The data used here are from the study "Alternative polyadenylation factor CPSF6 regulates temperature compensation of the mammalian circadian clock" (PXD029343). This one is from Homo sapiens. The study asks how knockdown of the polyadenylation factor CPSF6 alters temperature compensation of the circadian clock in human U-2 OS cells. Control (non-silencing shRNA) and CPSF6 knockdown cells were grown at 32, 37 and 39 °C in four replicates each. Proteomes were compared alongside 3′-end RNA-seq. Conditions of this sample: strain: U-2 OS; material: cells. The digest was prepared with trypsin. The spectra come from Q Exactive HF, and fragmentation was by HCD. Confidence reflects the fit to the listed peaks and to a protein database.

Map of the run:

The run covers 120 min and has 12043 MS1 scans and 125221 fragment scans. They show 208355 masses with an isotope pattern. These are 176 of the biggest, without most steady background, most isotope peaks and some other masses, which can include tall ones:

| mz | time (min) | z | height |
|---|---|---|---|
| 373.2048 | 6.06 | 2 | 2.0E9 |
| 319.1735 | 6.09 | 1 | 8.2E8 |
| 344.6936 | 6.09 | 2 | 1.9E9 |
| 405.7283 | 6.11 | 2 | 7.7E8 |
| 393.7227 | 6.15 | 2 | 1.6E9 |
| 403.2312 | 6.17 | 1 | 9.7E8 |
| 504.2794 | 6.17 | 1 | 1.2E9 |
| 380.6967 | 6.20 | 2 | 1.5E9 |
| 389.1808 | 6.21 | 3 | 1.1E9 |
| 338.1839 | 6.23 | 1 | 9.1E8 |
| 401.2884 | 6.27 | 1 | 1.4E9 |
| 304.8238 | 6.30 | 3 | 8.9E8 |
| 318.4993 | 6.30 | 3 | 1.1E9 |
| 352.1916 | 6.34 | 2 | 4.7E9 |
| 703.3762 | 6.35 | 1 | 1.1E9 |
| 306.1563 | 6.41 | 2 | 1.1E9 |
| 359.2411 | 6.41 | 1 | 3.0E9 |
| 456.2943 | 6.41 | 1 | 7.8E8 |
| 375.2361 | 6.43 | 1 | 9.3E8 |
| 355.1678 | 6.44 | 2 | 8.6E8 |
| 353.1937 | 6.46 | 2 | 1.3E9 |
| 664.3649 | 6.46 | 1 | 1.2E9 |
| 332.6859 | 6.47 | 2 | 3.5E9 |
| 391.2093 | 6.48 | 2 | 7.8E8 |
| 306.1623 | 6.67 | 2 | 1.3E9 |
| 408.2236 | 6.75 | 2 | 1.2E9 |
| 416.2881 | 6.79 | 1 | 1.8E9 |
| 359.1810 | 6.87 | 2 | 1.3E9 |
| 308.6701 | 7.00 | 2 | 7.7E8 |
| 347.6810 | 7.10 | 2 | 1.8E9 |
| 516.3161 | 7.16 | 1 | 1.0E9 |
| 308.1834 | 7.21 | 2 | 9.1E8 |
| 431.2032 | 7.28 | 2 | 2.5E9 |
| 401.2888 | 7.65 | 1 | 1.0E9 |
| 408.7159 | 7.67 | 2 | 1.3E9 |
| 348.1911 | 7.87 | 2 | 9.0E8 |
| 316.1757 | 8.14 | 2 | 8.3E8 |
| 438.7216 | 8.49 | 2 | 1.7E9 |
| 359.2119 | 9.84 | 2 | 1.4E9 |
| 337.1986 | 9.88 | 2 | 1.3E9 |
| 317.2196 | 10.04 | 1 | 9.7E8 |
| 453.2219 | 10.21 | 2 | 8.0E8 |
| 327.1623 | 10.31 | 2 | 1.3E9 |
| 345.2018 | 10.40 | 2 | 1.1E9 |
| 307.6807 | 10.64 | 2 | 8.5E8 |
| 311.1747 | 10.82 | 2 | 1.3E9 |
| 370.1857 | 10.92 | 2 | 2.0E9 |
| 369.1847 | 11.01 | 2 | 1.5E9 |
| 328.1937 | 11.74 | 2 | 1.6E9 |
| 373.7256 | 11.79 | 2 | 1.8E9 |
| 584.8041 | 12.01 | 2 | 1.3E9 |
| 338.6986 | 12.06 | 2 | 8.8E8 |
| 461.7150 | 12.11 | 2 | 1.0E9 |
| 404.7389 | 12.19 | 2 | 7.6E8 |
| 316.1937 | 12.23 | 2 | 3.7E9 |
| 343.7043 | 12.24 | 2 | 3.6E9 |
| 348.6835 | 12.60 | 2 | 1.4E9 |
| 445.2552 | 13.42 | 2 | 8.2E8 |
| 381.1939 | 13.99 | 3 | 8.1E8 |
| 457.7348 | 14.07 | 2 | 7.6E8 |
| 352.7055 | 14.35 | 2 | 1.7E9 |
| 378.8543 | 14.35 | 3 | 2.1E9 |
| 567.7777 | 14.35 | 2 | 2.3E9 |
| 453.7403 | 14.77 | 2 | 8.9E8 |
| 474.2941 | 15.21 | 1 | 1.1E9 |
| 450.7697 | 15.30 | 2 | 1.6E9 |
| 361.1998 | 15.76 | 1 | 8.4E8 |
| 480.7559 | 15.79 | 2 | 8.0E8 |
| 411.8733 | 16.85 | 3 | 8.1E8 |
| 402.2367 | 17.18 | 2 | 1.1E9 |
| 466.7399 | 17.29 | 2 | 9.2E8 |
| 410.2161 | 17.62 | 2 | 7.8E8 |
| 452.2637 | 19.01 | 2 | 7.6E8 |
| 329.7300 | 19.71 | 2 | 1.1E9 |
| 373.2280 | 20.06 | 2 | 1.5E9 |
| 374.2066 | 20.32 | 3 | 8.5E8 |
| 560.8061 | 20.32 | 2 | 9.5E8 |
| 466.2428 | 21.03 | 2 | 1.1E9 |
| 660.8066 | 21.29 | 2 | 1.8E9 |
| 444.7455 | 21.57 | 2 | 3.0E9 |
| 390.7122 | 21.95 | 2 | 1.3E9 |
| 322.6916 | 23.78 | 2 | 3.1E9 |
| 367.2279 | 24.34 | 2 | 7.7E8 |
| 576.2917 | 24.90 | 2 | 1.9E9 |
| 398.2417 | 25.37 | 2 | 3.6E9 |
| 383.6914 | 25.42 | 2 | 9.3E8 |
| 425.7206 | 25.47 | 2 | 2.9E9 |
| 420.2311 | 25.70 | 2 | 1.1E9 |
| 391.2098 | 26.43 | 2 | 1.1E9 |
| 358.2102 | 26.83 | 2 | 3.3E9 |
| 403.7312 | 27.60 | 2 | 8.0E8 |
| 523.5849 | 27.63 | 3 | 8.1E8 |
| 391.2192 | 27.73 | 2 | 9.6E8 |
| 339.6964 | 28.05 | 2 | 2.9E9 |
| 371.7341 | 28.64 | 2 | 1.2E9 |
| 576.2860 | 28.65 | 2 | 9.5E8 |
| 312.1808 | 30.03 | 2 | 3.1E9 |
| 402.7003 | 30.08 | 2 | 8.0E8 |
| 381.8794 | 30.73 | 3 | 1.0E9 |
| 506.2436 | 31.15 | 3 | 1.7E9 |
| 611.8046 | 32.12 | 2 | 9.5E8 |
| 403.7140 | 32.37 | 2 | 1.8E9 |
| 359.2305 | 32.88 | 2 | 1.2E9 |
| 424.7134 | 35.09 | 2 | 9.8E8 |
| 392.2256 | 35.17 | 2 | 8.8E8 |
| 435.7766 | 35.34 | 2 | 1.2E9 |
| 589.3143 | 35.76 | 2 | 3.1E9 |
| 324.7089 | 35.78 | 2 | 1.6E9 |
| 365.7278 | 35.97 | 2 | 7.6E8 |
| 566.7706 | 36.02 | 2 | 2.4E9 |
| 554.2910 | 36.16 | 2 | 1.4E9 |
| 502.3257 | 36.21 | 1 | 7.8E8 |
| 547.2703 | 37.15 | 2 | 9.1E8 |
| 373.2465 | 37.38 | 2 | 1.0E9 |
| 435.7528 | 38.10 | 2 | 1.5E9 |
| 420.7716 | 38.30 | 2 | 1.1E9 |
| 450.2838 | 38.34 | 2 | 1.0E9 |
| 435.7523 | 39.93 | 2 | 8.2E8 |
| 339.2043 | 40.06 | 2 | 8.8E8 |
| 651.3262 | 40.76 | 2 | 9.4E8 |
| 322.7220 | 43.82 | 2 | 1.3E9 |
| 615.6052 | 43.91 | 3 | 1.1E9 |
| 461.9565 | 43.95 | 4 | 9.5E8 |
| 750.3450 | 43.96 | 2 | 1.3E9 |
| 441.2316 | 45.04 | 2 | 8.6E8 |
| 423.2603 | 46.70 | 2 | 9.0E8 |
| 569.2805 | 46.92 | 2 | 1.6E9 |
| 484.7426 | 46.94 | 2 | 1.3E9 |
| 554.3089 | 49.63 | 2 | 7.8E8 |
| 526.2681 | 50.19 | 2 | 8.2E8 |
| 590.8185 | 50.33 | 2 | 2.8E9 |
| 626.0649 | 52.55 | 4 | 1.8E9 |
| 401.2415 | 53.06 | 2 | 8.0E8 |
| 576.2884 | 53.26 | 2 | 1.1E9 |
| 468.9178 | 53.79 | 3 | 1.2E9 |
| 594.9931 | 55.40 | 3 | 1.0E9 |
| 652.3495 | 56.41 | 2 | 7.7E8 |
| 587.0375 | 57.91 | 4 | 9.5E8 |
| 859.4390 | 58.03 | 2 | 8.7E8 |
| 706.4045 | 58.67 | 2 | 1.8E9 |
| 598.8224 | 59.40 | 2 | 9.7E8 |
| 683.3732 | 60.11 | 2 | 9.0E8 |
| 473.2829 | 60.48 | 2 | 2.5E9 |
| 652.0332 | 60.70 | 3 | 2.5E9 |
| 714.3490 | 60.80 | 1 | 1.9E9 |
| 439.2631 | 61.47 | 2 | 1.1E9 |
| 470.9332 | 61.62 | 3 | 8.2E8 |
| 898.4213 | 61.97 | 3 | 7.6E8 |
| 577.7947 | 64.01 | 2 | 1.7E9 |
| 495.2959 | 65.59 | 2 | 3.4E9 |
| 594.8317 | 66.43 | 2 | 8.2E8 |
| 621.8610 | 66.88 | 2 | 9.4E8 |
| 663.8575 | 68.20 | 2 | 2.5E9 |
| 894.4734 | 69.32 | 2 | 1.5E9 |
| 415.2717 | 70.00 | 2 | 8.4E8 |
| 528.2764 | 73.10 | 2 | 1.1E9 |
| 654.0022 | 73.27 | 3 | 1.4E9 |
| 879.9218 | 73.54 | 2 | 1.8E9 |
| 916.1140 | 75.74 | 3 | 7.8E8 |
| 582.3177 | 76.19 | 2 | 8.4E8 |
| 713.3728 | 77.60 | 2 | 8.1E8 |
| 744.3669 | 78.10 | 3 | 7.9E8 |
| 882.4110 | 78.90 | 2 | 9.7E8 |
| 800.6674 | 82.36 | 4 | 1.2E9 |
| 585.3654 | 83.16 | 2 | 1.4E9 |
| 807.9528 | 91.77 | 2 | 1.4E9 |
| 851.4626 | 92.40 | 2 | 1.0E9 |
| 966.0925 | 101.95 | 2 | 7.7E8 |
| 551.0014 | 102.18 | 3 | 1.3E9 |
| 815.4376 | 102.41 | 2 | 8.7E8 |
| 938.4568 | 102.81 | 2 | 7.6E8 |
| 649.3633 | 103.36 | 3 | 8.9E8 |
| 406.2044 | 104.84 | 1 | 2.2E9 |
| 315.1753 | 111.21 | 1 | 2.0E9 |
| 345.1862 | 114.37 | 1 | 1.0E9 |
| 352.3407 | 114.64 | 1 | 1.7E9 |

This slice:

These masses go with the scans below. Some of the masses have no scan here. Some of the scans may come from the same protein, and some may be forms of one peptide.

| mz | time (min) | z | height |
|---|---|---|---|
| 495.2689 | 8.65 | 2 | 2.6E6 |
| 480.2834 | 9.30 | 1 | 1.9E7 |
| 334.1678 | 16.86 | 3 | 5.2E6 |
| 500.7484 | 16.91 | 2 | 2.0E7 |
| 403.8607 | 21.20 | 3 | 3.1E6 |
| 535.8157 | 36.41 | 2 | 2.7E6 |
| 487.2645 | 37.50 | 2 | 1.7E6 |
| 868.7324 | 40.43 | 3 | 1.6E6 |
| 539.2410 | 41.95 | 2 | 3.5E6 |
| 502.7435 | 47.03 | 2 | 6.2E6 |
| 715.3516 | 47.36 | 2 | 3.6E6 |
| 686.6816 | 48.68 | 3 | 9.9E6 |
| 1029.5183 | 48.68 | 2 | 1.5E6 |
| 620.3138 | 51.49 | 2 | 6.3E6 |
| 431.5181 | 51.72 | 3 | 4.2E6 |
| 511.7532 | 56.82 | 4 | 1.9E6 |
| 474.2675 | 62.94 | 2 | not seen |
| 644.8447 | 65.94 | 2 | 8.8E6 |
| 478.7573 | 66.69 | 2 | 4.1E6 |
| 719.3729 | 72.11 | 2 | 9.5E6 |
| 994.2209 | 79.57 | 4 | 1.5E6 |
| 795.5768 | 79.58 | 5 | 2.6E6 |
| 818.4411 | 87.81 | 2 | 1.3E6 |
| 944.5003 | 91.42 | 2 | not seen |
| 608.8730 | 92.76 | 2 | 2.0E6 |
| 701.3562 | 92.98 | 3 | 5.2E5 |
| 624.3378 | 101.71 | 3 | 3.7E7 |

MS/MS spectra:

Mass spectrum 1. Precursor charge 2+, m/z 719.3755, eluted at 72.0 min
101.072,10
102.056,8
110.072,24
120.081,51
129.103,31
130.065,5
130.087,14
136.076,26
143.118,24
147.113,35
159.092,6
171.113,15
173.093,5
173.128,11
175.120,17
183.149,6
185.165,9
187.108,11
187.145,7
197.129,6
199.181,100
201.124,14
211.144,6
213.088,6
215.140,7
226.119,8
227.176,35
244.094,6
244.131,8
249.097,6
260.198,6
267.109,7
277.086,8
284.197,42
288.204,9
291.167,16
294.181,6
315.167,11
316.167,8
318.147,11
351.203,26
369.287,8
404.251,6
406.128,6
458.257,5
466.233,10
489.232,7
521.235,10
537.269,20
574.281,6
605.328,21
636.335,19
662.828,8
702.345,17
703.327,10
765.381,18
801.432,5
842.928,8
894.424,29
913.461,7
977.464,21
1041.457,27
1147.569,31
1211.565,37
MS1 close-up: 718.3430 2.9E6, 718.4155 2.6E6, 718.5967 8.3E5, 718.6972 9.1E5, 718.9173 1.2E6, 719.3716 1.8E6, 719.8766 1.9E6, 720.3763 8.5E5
Annotation: 102.056: immonium E | 120.081: immonium F | 129.103: y1-H2O | 130.087: y1-NH3 | 143.118: internal IG-CO | 147.113: y1 | 171.113: internal IG | 199.181: a2 | 227.176: b2 | 244.094: internal ADG | 277.086: internal M[Oxidation]E | 284.197: b3 | 294.181: y2 | 318.147: internal GIM[Oxidation] | 351.203: y3 | 406.128: internal M[Oxidation]EE | 466.233: y4 | 489.232: y9-CH4SO++ | 521.235: y9++ | 537.269: y5 | 636.335: y6 | 662.828: y12++ | 765.381: y7 | 894.424: y8 | 977.464: y9-CH4SO | 1041.457: y9 | 1147.569: y11-CH4SO | 1211.565: y11
Shortlist: {"IIGIM[Oxidation]EEVADGFK": 0.99}
Protein: DNA mismatch repair protein Msh6 (MSH6, P52701)

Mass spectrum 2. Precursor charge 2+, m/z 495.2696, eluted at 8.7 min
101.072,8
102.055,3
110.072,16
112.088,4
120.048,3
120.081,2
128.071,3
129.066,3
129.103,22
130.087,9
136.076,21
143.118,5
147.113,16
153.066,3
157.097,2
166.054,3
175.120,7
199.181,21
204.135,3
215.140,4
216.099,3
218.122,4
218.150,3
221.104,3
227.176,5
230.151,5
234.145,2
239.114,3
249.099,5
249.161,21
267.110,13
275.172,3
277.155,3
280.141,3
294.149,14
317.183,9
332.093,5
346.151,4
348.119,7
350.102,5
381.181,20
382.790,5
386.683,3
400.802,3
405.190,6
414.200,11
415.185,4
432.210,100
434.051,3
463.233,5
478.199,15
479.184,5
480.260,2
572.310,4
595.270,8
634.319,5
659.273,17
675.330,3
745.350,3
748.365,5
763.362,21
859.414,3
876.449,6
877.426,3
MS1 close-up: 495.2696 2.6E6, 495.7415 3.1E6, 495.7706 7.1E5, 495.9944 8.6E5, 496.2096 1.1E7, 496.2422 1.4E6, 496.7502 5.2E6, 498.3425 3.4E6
Annotation: 102.055: immonium E | 129.103: y1-H2O | 130.087: y1-NH3 | 147.113: y1 | 199.181: a2 | 227.176: b2 | 234.145: y2 | 634.319: y6 | 745.350: y7-H2O | 763.362: y7 | 859.414: y8-NH3 | 876.449: y8
Shortlist: {"IIENNTASK": 0.99}
Protein: Probable ATP-dependent RNA helicase DDX60 (DDX60, Q8IY21)

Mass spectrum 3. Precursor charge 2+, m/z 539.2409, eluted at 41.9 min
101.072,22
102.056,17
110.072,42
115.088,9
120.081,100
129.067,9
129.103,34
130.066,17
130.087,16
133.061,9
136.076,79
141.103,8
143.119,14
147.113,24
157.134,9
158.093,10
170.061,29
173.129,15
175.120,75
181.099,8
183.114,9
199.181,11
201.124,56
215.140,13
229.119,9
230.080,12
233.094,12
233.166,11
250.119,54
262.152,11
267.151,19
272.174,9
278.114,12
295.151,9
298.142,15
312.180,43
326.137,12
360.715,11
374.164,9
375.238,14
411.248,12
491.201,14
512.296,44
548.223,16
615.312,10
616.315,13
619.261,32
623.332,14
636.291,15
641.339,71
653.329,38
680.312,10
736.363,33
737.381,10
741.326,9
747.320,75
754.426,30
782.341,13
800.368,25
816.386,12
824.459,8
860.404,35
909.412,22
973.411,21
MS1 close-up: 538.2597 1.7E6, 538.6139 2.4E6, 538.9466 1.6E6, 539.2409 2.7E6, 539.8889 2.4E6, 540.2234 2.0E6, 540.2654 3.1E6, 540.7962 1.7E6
Annotation: 136.076: immonium Y | 158.093: y1-NH3 | 175.120: y1 | 250.119: a2 | 262.152: y2 | 278.114: b2 | 375.238: y3 | 653.329: y5 | 736.363: y6-CH4SO | 800.368: y6
Shortlist: {"NYM[Oxidation]DYLSR": 0.99}
Protein: Exocyst complex component 1 (EXOC1, Q9NV70)

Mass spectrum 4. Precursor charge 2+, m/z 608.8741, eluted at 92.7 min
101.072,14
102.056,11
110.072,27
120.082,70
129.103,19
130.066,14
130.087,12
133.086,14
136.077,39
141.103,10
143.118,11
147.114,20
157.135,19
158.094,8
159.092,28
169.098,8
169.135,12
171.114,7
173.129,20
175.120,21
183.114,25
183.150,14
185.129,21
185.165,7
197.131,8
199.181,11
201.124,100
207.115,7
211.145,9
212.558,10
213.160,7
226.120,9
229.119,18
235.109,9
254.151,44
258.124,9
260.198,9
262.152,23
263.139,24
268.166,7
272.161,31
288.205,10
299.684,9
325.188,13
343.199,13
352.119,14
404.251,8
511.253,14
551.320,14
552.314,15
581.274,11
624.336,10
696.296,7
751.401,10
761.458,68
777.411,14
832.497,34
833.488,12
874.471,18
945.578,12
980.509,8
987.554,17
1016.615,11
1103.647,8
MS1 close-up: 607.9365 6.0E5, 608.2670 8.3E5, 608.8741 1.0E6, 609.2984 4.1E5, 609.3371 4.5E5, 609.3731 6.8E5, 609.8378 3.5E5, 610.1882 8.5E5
Annotation: 120.082: immonium F | 129.103: y1-H2O | 130.087: y1-NH3 | 141.103: internal AP-CO | 147.114: y1 | 157.135: internal AL-CO | 169.098: internal AP | 173.129: a2 | 183.114: b2-H2O | 183.150: internal PL-CO | 185.129: internal AL | 201.124: b2 | 211.145: internal PL | 254.151: b3-H2O | 260.198: y2 | 272.161: b3 | 343.199: internal SALA | 404.251: y4 | 551.320: y5 | 761.458: y7 | 832.497: y8 | 945.578: y9 | 1016.615: y10 | 1103.647: y11
Shortlist: {"LSALAPLFGSLK": 0.99}
Protein: Probable ATP-dependent RNA helicase DDX60 (DDX60, Q8IY21)

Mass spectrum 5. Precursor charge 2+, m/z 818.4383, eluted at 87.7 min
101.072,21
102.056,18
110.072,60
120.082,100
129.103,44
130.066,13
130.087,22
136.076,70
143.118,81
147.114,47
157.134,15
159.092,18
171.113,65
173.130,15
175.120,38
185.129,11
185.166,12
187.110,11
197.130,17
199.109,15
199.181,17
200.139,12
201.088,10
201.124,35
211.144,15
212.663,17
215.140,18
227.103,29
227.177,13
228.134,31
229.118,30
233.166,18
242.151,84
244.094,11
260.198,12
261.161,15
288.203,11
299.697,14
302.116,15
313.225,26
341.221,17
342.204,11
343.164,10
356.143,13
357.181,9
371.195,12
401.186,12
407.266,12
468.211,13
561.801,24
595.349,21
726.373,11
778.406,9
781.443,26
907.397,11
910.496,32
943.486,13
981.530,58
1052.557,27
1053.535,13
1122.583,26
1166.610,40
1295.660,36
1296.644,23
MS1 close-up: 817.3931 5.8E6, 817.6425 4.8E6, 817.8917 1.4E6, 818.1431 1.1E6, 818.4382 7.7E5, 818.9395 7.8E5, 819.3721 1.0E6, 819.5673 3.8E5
Annotation: 102.056: immonium E | 120.082: immonium F | 129.103: y1-H2O | 130.087: y1-NH3 | 143.118: a2 | 147.114: y1 | 171.113: b2 | 187.110: internal SV | 201.088: internal AE | 201.124: internal VE-CO | 228.134: internal GAV | 229.118: internal VE | 233.166: internal FL-CO | 242.151: b3 | 244.094: internal EN | 260.198: y2 | 261.161: internal FL | 313.225: a4 | 341.221: b4 | 343.164: internal VEN | 357.181: internal GAVE | 407.266: y3 | 595.349: y5 | 726.373: b8 | 781.443: y7 | 910.496: y8 | 981.530: y9 | 1052.557: y10 | 1166.610: y11 | 1295.660: y12
Shortlist: {"LGAVENAAESVSTFLK": 0.99}
Protein: Probable ATP-dependent RNA helicase DDX60 (DDX60, Q8IY21)

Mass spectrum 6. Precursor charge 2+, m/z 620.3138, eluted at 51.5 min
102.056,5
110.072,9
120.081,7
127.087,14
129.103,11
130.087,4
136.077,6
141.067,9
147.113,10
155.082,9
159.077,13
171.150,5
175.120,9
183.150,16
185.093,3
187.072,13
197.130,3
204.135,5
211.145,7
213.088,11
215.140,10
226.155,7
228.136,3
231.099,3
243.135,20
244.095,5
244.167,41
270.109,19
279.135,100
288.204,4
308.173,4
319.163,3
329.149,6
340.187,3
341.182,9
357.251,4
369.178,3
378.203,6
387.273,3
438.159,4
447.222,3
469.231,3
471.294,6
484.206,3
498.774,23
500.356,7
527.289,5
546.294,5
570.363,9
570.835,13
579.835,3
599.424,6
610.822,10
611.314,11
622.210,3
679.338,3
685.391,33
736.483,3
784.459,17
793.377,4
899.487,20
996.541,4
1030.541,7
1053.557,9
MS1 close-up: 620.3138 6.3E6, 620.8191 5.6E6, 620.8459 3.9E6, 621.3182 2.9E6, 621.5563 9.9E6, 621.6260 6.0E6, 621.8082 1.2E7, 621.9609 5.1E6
Annotation: 102.056: immonium E | 129.103: y1-H2O | 130.087: y1-NH3 | 147.113: y1 | 159.077: a2 | 187.072: b2 | 226.155: y2-H2O | 244.095: b3 | 244.167: y2 | 270.109: internal GPD | 329.149: internal DVN | 357.251: y3 | 369.178: internal GPDV | 438.159: b5-H2O | 471.294: y4 | 498.774: y9++ | 527.289: y10++ | 570.363: y5 | 611.314: prec-H2O++ | 685.391: y6 | 784.459: y7 | 899.487: y8 | 996.541: y9 | 1053.557: y10
Shortlist: {"GEGPDVDVNLPK": 0.99}
Protein: Neuroblast differentiation-associated protein AHNAK (AHNAK, Q09666)

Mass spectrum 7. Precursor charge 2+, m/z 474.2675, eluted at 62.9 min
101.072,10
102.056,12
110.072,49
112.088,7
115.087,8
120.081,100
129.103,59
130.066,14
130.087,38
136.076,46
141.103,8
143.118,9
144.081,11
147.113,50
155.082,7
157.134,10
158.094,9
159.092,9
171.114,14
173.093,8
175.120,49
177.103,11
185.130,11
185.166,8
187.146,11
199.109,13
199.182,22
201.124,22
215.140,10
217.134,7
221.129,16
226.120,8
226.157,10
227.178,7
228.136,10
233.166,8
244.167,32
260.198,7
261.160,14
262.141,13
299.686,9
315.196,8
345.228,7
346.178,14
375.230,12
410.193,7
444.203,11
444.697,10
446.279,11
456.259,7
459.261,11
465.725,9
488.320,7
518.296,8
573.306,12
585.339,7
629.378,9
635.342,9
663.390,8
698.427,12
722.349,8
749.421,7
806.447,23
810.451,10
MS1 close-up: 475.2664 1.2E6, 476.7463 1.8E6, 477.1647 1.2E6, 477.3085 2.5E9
Annotation: 129.103: y1-H2O | 130.087: y1-NH3 | 147.113: y1 | 217.134: a2 | 260.198: y2 | 346.178: b3 | 375.230: y3 | 459.261: b4 | 573.306: b5
Shortlist: {"IMTLNDIK": 0.75, "LSQMILDK": 0.05, "something else": 0.20}
Protein: Probable E3 ubiquitin-protein ligase HERC6 (HERC6, Q8IVU3), if the peptide is right

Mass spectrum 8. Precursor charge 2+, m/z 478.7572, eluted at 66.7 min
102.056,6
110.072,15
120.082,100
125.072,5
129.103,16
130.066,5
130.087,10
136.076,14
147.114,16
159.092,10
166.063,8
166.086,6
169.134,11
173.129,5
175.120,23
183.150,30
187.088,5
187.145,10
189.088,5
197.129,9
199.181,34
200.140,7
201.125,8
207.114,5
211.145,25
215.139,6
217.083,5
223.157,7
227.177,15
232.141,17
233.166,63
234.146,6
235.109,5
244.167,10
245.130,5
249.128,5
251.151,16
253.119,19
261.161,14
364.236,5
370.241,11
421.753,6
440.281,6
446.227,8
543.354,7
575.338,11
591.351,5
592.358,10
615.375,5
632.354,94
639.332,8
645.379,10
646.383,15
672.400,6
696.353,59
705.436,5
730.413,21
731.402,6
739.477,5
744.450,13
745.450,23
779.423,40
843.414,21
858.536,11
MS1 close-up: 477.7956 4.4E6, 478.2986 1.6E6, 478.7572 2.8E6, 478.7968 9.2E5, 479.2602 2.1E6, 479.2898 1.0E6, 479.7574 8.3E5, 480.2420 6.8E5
Annotation: 120.082: immonium F | 175.120: y1 | 233.166: a2 | 261.161: b2 | 632.354: y6-CH4SO | 639.332: y5 | 696.353: y6 | 779.423: y7-CH4SO | 843.414: y7
Shortlist: {"IFGGFLM[Oxidation]R": 0.99}
Protein: Acyl-coenzyme A thioesterase 9, mitochondrial (ACOT9, Q9Y305)

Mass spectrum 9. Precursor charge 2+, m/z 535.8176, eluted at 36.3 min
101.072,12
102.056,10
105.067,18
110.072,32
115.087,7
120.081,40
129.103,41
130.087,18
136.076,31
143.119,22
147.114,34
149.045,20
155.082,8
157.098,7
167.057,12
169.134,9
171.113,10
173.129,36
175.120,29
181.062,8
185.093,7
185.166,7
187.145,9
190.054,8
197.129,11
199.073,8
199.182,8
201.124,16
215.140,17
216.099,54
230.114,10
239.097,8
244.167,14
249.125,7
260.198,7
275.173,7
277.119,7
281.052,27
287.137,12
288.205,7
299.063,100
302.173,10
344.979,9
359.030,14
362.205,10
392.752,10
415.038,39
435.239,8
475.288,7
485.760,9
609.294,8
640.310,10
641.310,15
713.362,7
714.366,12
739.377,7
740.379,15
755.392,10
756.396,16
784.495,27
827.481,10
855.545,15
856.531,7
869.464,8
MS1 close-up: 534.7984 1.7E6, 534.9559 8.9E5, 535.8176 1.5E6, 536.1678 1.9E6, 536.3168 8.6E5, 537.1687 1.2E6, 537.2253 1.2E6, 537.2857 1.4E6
Annotation: 101.072: immonium Q | 129.103: y1-H2O | 130.087: y1-NH3 | 147.114: y1 | 199.073: b2-NH3 | 216.099: b2 | 275.173: y2 | 287.137: b3 | 362.205: y3 | 392.752: y7++ | 475.288: y4 | 784.495: y7 | 855.545: y8
Shortlist: {"SQAPVLLSQK": 0.99}
Protein: Probable ATP-dependent RNA helicase DDX60 (DDX60, Q8IY21)

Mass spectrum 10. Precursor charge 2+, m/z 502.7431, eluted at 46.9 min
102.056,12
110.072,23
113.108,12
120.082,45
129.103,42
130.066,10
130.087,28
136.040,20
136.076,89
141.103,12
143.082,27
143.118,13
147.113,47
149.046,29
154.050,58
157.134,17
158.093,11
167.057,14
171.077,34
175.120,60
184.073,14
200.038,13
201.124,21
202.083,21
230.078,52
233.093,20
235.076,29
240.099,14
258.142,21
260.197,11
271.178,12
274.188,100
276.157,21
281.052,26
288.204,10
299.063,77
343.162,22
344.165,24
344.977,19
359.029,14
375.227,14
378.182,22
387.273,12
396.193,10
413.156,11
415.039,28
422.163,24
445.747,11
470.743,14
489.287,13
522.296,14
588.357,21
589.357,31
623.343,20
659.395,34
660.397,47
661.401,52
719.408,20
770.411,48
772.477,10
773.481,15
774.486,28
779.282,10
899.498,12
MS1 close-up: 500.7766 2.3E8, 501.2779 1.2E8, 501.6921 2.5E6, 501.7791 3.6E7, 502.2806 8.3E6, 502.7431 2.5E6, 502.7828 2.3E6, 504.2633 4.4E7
Annotation: 102.056: immonium E | 120.082: immonium F | 129.103: y1-H2O | 130.087: y1-NH3 | 147.113: y1 | 171.077: b2-CH4SO | 235.076: b2 | 276.157: y2 | 375.227: y3 | 470.743: prec-CH4SO++ | 522.296: y4 | 623.343: y5 | 770.411: y6
Shortlist: {"SM[Oxidation]FTFVEK": 0.99}
Protein: Synaptopodin (SYNPO, Q8N3V7)

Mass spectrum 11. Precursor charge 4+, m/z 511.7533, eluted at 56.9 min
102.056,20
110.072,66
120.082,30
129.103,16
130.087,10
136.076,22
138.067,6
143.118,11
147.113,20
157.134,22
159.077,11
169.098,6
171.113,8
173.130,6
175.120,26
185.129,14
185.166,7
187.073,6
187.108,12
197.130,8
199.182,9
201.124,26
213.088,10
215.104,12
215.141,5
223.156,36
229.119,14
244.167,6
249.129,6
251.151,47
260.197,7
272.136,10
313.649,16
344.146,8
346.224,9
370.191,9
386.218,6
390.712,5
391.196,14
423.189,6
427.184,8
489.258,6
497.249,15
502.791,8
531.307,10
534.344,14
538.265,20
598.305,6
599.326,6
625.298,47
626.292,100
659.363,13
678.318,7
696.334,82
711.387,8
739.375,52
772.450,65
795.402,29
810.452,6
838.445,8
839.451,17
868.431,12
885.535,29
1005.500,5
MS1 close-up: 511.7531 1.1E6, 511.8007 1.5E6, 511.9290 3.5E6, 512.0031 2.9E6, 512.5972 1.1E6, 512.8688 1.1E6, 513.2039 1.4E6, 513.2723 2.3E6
Annotation: 110.072: immonium H | 129.103: y1-H2O | 130.087: y1-NH3 | 147.113: y1 | 187.108: a2 | 215.104: b2 | 260.197: y2 | 599.326: y4 | 868.431: y7 | 1005.500: y8
Shortlist: {"VDIDAPDVDVHGPDW[Oxidation]HLK": 0.35, "something else": 0.65}
Protein: Neuroblast differentiation-associated protein AHNAK (AHNAK, Q09666), if the peptide is right

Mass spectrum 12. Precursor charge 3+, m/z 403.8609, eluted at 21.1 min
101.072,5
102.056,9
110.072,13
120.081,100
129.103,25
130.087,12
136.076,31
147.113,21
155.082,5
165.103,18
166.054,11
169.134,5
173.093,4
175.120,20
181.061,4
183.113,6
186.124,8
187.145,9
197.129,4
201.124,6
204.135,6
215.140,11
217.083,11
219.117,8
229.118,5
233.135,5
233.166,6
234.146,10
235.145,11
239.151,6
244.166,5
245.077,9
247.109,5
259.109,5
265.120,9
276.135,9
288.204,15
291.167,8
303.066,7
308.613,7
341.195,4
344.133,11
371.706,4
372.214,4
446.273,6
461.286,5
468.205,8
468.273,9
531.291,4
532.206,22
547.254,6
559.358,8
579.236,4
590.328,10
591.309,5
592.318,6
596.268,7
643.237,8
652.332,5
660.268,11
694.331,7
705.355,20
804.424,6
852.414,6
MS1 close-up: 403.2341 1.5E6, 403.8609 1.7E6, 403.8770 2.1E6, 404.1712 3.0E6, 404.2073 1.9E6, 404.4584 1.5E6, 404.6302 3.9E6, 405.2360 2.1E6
Annotation: none
Shortlist: not identified

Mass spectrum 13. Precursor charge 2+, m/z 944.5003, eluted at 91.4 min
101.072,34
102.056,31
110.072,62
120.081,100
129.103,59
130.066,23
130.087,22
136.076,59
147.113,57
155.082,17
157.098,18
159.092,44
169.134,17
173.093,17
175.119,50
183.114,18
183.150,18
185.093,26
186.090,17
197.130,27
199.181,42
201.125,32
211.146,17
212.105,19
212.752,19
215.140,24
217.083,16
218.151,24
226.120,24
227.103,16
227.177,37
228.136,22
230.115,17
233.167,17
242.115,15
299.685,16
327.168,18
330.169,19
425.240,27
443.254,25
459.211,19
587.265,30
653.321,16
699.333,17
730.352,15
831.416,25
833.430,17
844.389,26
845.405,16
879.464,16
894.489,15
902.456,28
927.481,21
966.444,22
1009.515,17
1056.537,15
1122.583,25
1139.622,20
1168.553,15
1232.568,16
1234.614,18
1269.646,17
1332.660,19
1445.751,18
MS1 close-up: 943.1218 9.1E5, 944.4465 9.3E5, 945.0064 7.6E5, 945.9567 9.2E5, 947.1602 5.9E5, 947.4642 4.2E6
Annotation: 102.056: immonium E | 110.072: immonium H | 120.081: immonium F | 129.103: y1-H2O | 130.087: y1-NH3 | 147.113: y1 | 199.181: a2 | 201.125: y2-NH3 | 218.151: y2 | 227.177: b2 | 330.169: internal LSE | 425.240: b4-H2O | 443.254: b4 | 459.211: internal SEIE | 730.352: y6 | 831.416: y14++ | 844.389: y7 | 1056.537: y9 | 1139.622: y10-CH4SO | 1332.660: y11 | 1445.751: y12
Shortlist: {"LLSEIEFLVNHM[Oxidation]DLAK": 0.99}
Protein: Exocyst complex component 1 (EXOC1, Q9NV70)

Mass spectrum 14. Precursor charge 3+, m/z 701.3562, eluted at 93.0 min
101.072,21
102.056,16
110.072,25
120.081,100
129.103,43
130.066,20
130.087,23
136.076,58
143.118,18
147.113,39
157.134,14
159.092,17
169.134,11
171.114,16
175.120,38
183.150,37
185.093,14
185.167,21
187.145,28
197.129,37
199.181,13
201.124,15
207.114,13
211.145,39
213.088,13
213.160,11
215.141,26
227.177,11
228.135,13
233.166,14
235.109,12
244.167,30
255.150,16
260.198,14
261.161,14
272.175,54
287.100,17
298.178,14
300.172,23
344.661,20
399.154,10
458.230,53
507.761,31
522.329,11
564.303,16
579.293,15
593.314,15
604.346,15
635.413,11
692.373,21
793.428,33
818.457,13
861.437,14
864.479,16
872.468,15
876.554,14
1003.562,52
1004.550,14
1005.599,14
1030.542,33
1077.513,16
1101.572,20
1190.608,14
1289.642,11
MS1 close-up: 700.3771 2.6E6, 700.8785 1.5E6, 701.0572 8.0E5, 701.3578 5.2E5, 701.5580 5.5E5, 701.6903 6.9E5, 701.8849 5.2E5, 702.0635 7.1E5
Annotation: 102.056: immonium E | 120.081: immonium F | 129.103: y1-H2O | 130.087: y1-NH3 | 136.076: immonium Y | 147.113: y1 | 260.198: y2 | 522.329: y4 | 635.413: y5 | 876.554: y8 | 1005.599: y9
Shortlist: {"DKDDELSFM[Oxidation]EGAIIYVIK": 0.90}
Protein: Abl interactor 1 (ABI1, Q8IZP0)

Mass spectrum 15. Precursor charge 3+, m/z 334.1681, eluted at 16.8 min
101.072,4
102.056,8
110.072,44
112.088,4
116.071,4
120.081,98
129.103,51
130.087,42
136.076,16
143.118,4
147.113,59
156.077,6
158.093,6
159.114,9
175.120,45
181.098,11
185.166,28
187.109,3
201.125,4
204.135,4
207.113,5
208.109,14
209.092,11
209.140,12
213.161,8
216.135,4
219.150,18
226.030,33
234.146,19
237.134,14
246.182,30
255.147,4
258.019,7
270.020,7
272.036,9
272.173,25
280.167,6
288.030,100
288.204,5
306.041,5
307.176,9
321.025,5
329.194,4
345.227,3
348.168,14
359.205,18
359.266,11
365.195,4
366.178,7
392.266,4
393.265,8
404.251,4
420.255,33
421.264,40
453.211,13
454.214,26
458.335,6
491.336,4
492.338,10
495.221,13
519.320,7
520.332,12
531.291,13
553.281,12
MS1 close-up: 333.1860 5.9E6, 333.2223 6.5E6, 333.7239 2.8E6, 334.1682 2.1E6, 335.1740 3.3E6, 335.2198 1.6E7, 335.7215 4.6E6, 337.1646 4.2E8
Annotation: 102.056: immonium E | 110.072: immonium H | 112.088: immonium R-NH3 | 120.081: immonium F | 158.093: y1-NH3 | 175.120: y1 | 209.140: a2 | 237.134: b2 | 255.147: y2-NH3 | 272.173: y2 | 348.168: b3-H2O | 359.205: y3 | 366.178: b3 | 495.221: b4
Shortlist: {"HVEEFSPR": 0.99}
Protein: DNA replication licensing factor MCM6 (MCM6, Q14566)

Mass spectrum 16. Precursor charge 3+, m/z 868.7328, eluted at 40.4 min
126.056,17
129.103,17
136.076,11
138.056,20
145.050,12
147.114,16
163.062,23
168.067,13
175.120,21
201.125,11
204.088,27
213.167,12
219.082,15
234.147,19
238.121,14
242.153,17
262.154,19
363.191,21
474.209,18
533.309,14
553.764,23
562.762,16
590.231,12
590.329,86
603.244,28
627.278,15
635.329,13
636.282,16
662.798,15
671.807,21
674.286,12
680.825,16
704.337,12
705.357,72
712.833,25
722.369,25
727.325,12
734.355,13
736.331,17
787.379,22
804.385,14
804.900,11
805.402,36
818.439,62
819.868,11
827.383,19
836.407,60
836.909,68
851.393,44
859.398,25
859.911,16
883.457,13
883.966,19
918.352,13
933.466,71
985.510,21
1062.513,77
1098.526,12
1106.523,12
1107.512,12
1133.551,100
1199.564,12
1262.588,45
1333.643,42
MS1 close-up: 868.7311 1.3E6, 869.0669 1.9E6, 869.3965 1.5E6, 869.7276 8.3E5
Annotation: 175.120: y1 | 201.125: internal LS | 219.082: internal M[Oxidation]A | 242.153: b2 | 262.154: y2 | 533.309: y5 | 553.764: b10-H2O++ | 562.762: b10++ | 590.329: y6 | 603.244: internal PGTM[Oxidation]AE | 627.278: b11-H2O++ | 635.329: b5 | 636.282: b11++ | 662.798: b12-H2O++ | 671.807: b12++ | 704.337: b6-H2O | 705.357: y7 | 722.369: b6 | 727.325: b13-H2O++ | 736.331: b13++ | 805.402: b7-CH4SO | 818.439: y8 | 819.868: y16++ | 851.393: b7-H2O | 859.398: y17-H2O++ | 933.466: y9 | 1062.513: y10 | 1106.523: b10-H2O | 1107.512: b10-NH3 | 1133.551: y11 | 1262.588: y12 | 1333.643: y13
Shortlist: {"LQQHQSM[Oxidation]PGTM[Oxidation]AEAEDLDGGTLSR": 0.99}
Protein: Exocyst complex component 1 (EXOC1, Q9NV70)

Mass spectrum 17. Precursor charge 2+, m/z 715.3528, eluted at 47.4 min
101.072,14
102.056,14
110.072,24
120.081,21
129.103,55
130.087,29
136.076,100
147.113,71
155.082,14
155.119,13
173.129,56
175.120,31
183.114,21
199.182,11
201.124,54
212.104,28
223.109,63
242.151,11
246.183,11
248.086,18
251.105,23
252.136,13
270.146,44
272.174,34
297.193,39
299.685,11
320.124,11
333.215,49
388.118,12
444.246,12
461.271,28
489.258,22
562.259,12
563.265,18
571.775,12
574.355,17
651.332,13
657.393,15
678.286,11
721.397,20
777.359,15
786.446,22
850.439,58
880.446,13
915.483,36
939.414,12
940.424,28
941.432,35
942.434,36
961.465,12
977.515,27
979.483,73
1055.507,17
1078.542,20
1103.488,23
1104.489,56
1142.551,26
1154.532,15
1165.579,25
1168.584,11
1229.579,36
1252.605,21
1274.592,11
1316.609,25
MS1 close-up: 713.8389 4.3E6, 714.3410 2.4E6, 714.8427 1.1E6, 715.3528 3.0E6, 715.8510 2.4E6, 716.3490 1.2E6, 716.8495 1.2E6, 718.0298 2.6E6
Annotation: 101.072: immonium Q | 102.056: immonium E | 129.103: y1-H2O | 130.087: y1-NH3 | 136.076: immonium Y | 147.113: y1 | 173.129: a2 | 183.114: b2-H2O | 201.124: b2 | 223.109: internal SY-CO | 242.151: internal LQ | 246.183: y2 | 251.105: internal SY | 270.146: b3-H2O | 333.215: y3 | 444.246: y4-NH3 | 461.271: y4 | 562.259: b5-H2O | 563.265: y9-NH3++ | 571.775: y9++ | 574.355: y5 | 657.393: y6-CH4SO | 721.397: y6 | 850.439: y7 | 915.483: y8-CH4SO | 961.465: y8-H2O | 979.483: y8 | 1078.542: y9-CH4SO | 1142.551: y9 | 1165.579: y10-CH4SO | 1229.579: y10 | 1252.605: y11-CH4SO | 1316.609: y11
Shortlist: {"LSSYEEM[Oxidation]LQSVK": 0.99}
Protein: Exocyst complex component 1 (EXOC1, Q9NV70)

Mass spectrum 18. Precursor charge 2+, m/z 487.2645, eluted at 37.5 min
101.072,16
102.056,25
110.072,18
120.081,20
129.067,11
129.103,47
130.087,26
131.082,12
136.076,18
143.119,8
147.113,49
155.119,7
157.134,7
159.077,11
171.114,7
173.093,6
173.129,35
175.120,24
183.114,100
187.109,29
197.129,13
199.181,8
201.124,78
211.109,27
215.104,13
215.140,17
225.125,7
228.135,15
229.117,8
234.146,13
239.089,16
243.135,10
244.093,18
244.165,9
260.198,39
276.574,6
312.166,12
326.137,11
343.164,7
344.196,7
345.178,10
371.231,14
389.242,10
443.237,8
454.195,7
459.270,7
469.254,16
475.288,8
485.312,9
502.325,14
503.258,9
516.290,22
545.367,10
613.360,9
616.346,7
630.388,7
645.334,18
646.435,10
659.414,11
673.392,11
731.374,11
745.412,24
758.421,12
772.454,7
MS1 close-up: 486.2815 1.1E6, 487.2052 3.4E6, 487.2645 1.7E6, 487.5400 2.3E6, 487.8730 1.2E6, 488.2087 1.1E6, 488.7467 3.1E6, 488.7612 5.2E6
Annotation: 101.072: immonium Q | 102.056: a1 | 129.103: y1-H2O | 130.087: y1-NH3 | 147.113: y1 | 201.124: a2 | 211.109: b2-H2O | 229.117: b2 | 260.198: y2 | 326.137: b3-H2O | 343.164: internal VDQ | 371.231: y3-H2O | 389.242: y3 | 454.195: b4-H2O | 502.325: y4 | 613.360: y5-NH3 | 630.388: y5 | 745.412: y6
Shortlist: {"EVDQIELK": 0.99}
Protein: Exocyst complex component 1 (EXOC1, Q9NV70)

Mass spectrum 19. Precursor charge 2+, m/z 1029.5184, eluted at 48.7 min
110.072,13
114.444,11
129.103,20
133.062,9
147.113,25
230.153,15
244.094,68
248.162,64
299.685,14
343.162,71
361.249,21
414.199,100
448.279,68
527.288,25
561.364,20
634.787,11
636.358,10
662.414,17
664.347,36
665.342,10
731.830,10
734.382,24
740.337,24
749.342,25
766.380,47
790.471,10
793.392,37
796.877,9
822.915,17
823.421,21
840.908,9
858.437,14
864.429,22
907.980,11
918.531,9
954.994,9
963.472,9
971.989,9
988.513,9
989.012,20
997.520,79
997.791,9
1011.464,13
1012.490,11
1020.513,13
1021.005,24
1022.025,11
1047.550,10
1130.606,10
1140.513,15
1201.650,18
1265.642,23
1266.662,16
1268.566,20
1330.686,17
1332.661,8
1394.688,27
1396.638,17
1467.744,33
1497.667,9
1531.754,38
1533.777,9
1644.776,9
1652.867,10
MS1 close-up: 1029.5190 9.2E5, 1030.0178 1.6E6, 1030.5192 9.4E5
Annotation: 110.072: immonium H | 129.103: y1-H2O | 147.113: y1 | 230.153: y2-H2O | 244.094: b2 | 248.162: y2 | 343.162: b3 | 361.249: y3 | 414.199: b4 | 448.279: y4 | 527.288: b5 | 561.364: y5 | 634.787: b11++ | 662.414: y6 | 664.347: b6 | 734.382: y13-CH4SO++ | 740.337: b13-H2O++ | 749.342: b13++ | 766.380: y13++ | 790.471: y7 | 793.392: b7 | 796.877: b14-H2O++ | 822.915: y14++ | 823.421: y14++ iso1 | 858.437: y15++ | 864.429: b8 | 907.980: y16++ | 918.531: y8 | 963.472: y17-NH3++ | 971.989: y17++ | 997.520: prec-CH4SO++ | 1011.464: b9 | 1020.513: prec-H2O++ | 1021.005: prec-NH3++ | 1130.606: y10-CH4SO | 1140.513: b10 | 1201.650: y11-CH4SO | 1265.642: y11 | 1268.566: b11 | 1330.686: y12-CH4SO | 1394.688: y12 | 1396.638: b12 | 1467.744: y13-CH4SO | 1497.667: b13 | 1531.754: y13
Shortlist: {"DQVAIHEAM[Oxidation]EQQTISITK": 0.99}
Protein: DNA replication licensing factor MCM6 (MCM6, Q14566)

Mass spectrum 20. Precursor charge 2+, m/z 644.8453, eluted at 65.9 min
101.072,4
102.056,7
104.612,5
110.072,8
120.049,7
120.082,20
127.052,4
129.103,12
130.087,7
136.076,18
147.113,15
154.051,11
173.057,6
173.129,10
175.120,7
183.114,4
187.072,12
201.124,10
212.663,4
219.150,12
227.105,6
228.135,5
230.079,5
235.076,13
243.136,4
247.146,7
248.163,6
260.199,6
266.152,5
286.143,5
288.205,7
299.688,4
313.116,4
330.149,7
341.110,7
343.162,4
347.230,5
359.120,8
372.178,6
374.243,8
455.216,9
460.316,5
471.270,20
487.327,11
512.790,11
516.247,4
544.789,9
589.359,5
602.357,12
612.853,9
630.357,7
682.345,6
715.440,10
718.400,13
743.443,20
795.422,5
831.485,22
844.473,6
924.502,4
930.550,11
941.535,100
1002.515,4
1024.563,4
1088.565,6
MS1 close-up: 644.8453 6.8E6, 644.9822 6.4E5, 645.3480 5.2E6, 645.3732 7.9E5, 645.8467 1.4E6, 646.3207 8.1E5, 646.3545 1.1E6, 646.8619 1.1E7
Annotation: none
Shortlist: no reliable match

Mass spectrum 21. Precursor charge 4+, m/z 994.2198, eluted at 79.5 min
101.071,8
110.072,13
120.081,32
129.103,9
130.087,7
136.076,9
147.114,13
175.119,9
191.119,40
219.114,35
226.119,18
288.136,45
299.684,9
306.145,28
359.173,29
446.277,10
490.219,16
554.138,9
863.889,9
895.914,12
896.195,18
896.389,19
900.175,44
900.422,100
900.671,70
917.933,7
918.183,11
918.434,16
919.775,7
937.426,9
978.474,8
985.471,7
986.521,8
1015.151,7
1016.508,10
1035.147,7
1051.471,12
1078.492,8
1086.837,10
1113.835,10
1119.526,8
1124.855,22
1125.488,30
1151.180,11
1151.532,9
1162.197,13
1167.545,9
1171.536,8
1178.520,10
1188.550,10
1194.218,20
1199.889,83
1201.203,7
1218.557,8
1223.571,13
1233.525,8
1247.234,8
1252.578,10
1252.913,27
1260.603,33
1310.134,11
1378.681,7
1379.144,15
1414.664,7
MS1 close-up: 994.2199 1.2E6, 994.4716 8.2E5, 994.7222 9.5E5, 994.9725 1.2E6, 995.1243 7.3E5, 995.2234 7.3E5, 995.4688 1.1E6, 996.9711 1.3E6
Annotation: 101.071: immonium Q | 110.072: immonium H | 120.081: immonium F | 129.103: y1-H2O | 130.087: y1-NH3 | 136.076: immonium Y | 147.114: y1 | 191.119: a2 | 219.114: b2 | 226.119: internal PQ | 288.136: b3-H2O | 306.145: b3 | 359.173: b4-H2O | 446.277: y3 | 917.933: y33++++ | 918.183: y33++++ iso1 | 918.434: y33++++ iso2 | 1016.508: y16++ | 1086.837: y29+++ | 1124.855: y30+++ | 1151.532: y19-NH3++ | 1167.545: y31+++ | 1188.550: y20++ | 1199.889: y32+++ | 1218.557: b12 | 1223.571: y33+++ | 1252.578: y34+++ | 1252.913: y34+++ iso1 | 1260.603: y22++ | 1310.134: y23++ | 1378.681: y24++
Shortlist: {"AFSAPQNSESQAHVSGGGDDSSRPTVWYHETLEWLK": 0.90}
Protein: DNA mismatch repair protein Msh6 (MSH6, P52701)

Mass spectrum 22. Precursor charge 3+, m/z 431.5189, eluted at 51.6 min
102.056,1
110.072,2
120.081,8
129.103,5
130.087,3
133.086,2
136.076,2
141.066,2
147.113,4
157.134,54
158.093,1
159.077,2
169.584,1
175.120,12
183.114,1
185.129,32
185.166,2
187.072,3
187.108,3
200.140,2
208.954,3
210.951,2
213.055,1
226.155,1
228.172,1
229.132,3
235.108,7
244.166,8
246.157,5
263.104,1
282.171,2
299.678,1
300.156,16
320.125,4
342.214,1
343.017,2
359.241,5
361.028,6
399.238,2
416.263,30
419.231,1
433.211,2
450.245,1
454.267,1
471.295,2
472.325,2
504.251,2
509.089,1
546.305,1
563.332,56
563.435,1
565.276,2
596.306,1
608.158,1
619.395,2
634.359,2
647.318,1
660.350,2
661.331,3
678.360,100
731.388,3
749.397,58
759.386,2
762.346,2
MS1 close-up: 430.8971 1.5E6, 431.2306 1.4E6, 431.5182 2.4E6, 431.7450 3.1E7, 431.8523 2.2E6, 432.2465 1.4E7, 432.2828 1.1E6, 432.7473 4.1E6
Annotation: 102.056: immonium E | 129.103: y1-H2O | 130.087: y1-NH3 | 147.113: y1 | 159.077: a2 | 187.072: b2 | 226.155: y2-H2O | 244.166: y2 | 454.267: y4-NH3 | 471.295: y4 | 509.089: b5 | 608.158: b6
Shortlist: {"GEGPDVDVNLPK with an iron(III) ion in place of three protons (+52.911 Da); the site is not settled": 0.40, "something else": 0.60}
Protein: Neuroblast differentiation-associated protein AHNAK (AHNAK, Q09666), if the peptide is right

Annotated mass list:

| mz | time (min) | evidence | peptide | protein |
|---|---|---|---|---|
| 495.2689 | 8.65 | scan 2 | IIENNTASK | DDX60 |
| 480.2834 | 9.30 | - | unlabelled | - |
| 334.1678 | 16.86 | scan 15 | HVEEFSPR | MCM6 |
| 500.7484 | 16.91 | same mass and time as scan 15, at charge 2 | HVEEFSPR | MCM6 |
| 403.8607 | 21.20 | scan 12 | unlabelled | - |
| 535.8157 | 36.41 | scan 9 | SQAPVLLSQK | DDX60 |
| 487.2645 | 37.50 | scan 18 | EVDQIELK | EXOC1 |
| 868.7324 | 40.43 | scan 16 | LQQHQSM[Oxidation]PGTM[Oxidation]AEAEDLDGGTLSR | EXOC1 |
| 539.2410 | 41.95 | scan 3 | NYM[Oxidation]DYLSR | EXOC1 |
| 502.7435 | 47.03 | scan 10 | SM[Oxidation]FTFVEK | SYNPO |
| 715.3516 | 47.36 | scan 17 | LSSYEEM[Oxidation]LQSVK | EXOC1 |
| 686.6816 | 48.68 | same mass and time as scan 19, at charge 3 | DQVAIHEAM[Oxidation]EQQTISITK | MCM6 |
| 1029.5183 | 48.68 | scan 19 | DQVAIHEAM[Oxidation]EQQTISITK | MCM6 |
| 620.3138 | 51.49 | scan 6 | GEGPDVDVNLPK | AHNAK |
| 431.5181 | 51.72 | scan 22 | GEGPDVDVNLPK plus an iron(III) ion in place of three protons (+52.911 Da), site not determined (only a guess) | AHNAK, if the peptide is right |
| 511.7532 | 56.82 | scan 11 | VDIDAPDVDVHGPDW[Oxidation]HLK (only a guess) | AHNAK, if the peptide is right |
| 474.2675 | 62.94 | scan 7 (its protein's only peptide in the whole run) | IMTLNDIK (uncertain) | HERC6, if the peptide is right (rests on one peptide) |
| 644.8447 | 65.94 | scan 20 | unlabelled | - |
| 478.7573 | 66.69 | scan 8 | IFGGFLM[Oxidation]R | ACOT9 |
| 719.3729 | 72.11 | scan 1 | IIGIM[Oxidation]EEVADGFK | MSH6 |
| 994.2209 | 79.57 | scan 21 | AFSAPQNSESQAHVSGGGDDSSRPTVWYHETLEWLK | MSH6 |
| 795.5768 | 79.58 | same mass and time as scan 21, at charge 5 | AFSAPQNSESQAHVSGGGDDSSRPTVWYHETLEWLK | MSH6 |
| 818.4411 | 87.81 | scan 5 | LGAVENAAESVSTFLK | DDX60 |
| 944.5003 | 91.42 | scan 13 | LLSEIEFLVNHM[Oxidation]DLAK | EXOC1 |
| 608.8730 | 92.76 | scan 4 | LSALAPLFGSLK | DDX60 |
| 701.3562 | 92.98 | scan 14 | DKDDELSFM[Oxidation]EGAIIYVIK | ABI1 |
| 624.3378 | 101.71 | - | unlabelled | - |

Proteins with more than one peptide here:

- Scans 1 and 21: 2 peptides of DNA mismatch repair protein Msh6 (MSH6, P52701). These scans cover residues 339-374 and 871-883 of its 1360 residues.
- Scans 2, 4, 5 and 9: 4 peptides of Probable ATP-dependent RNA helicase DDX60 (DDX60, Q8IY21). These scans cover residues 223-234, 944-952, 1136-1151 and 1619-1628 of its 1712 residues.
- Scans 3, 13, 16, 17 and 18: 5 peptides of Exocyst complex component 1 (EXOC1, Q9NV70). These scans cover residues 227-246, 269-284, 409-416 and 539-562 of its 894 residues.
- Scans 15 and 19: 2 peptides of DNA replication licensing factor MCM6 (MCM6, Q14566). These scans cover residues 408-415 and 469-486 of its 821 residues.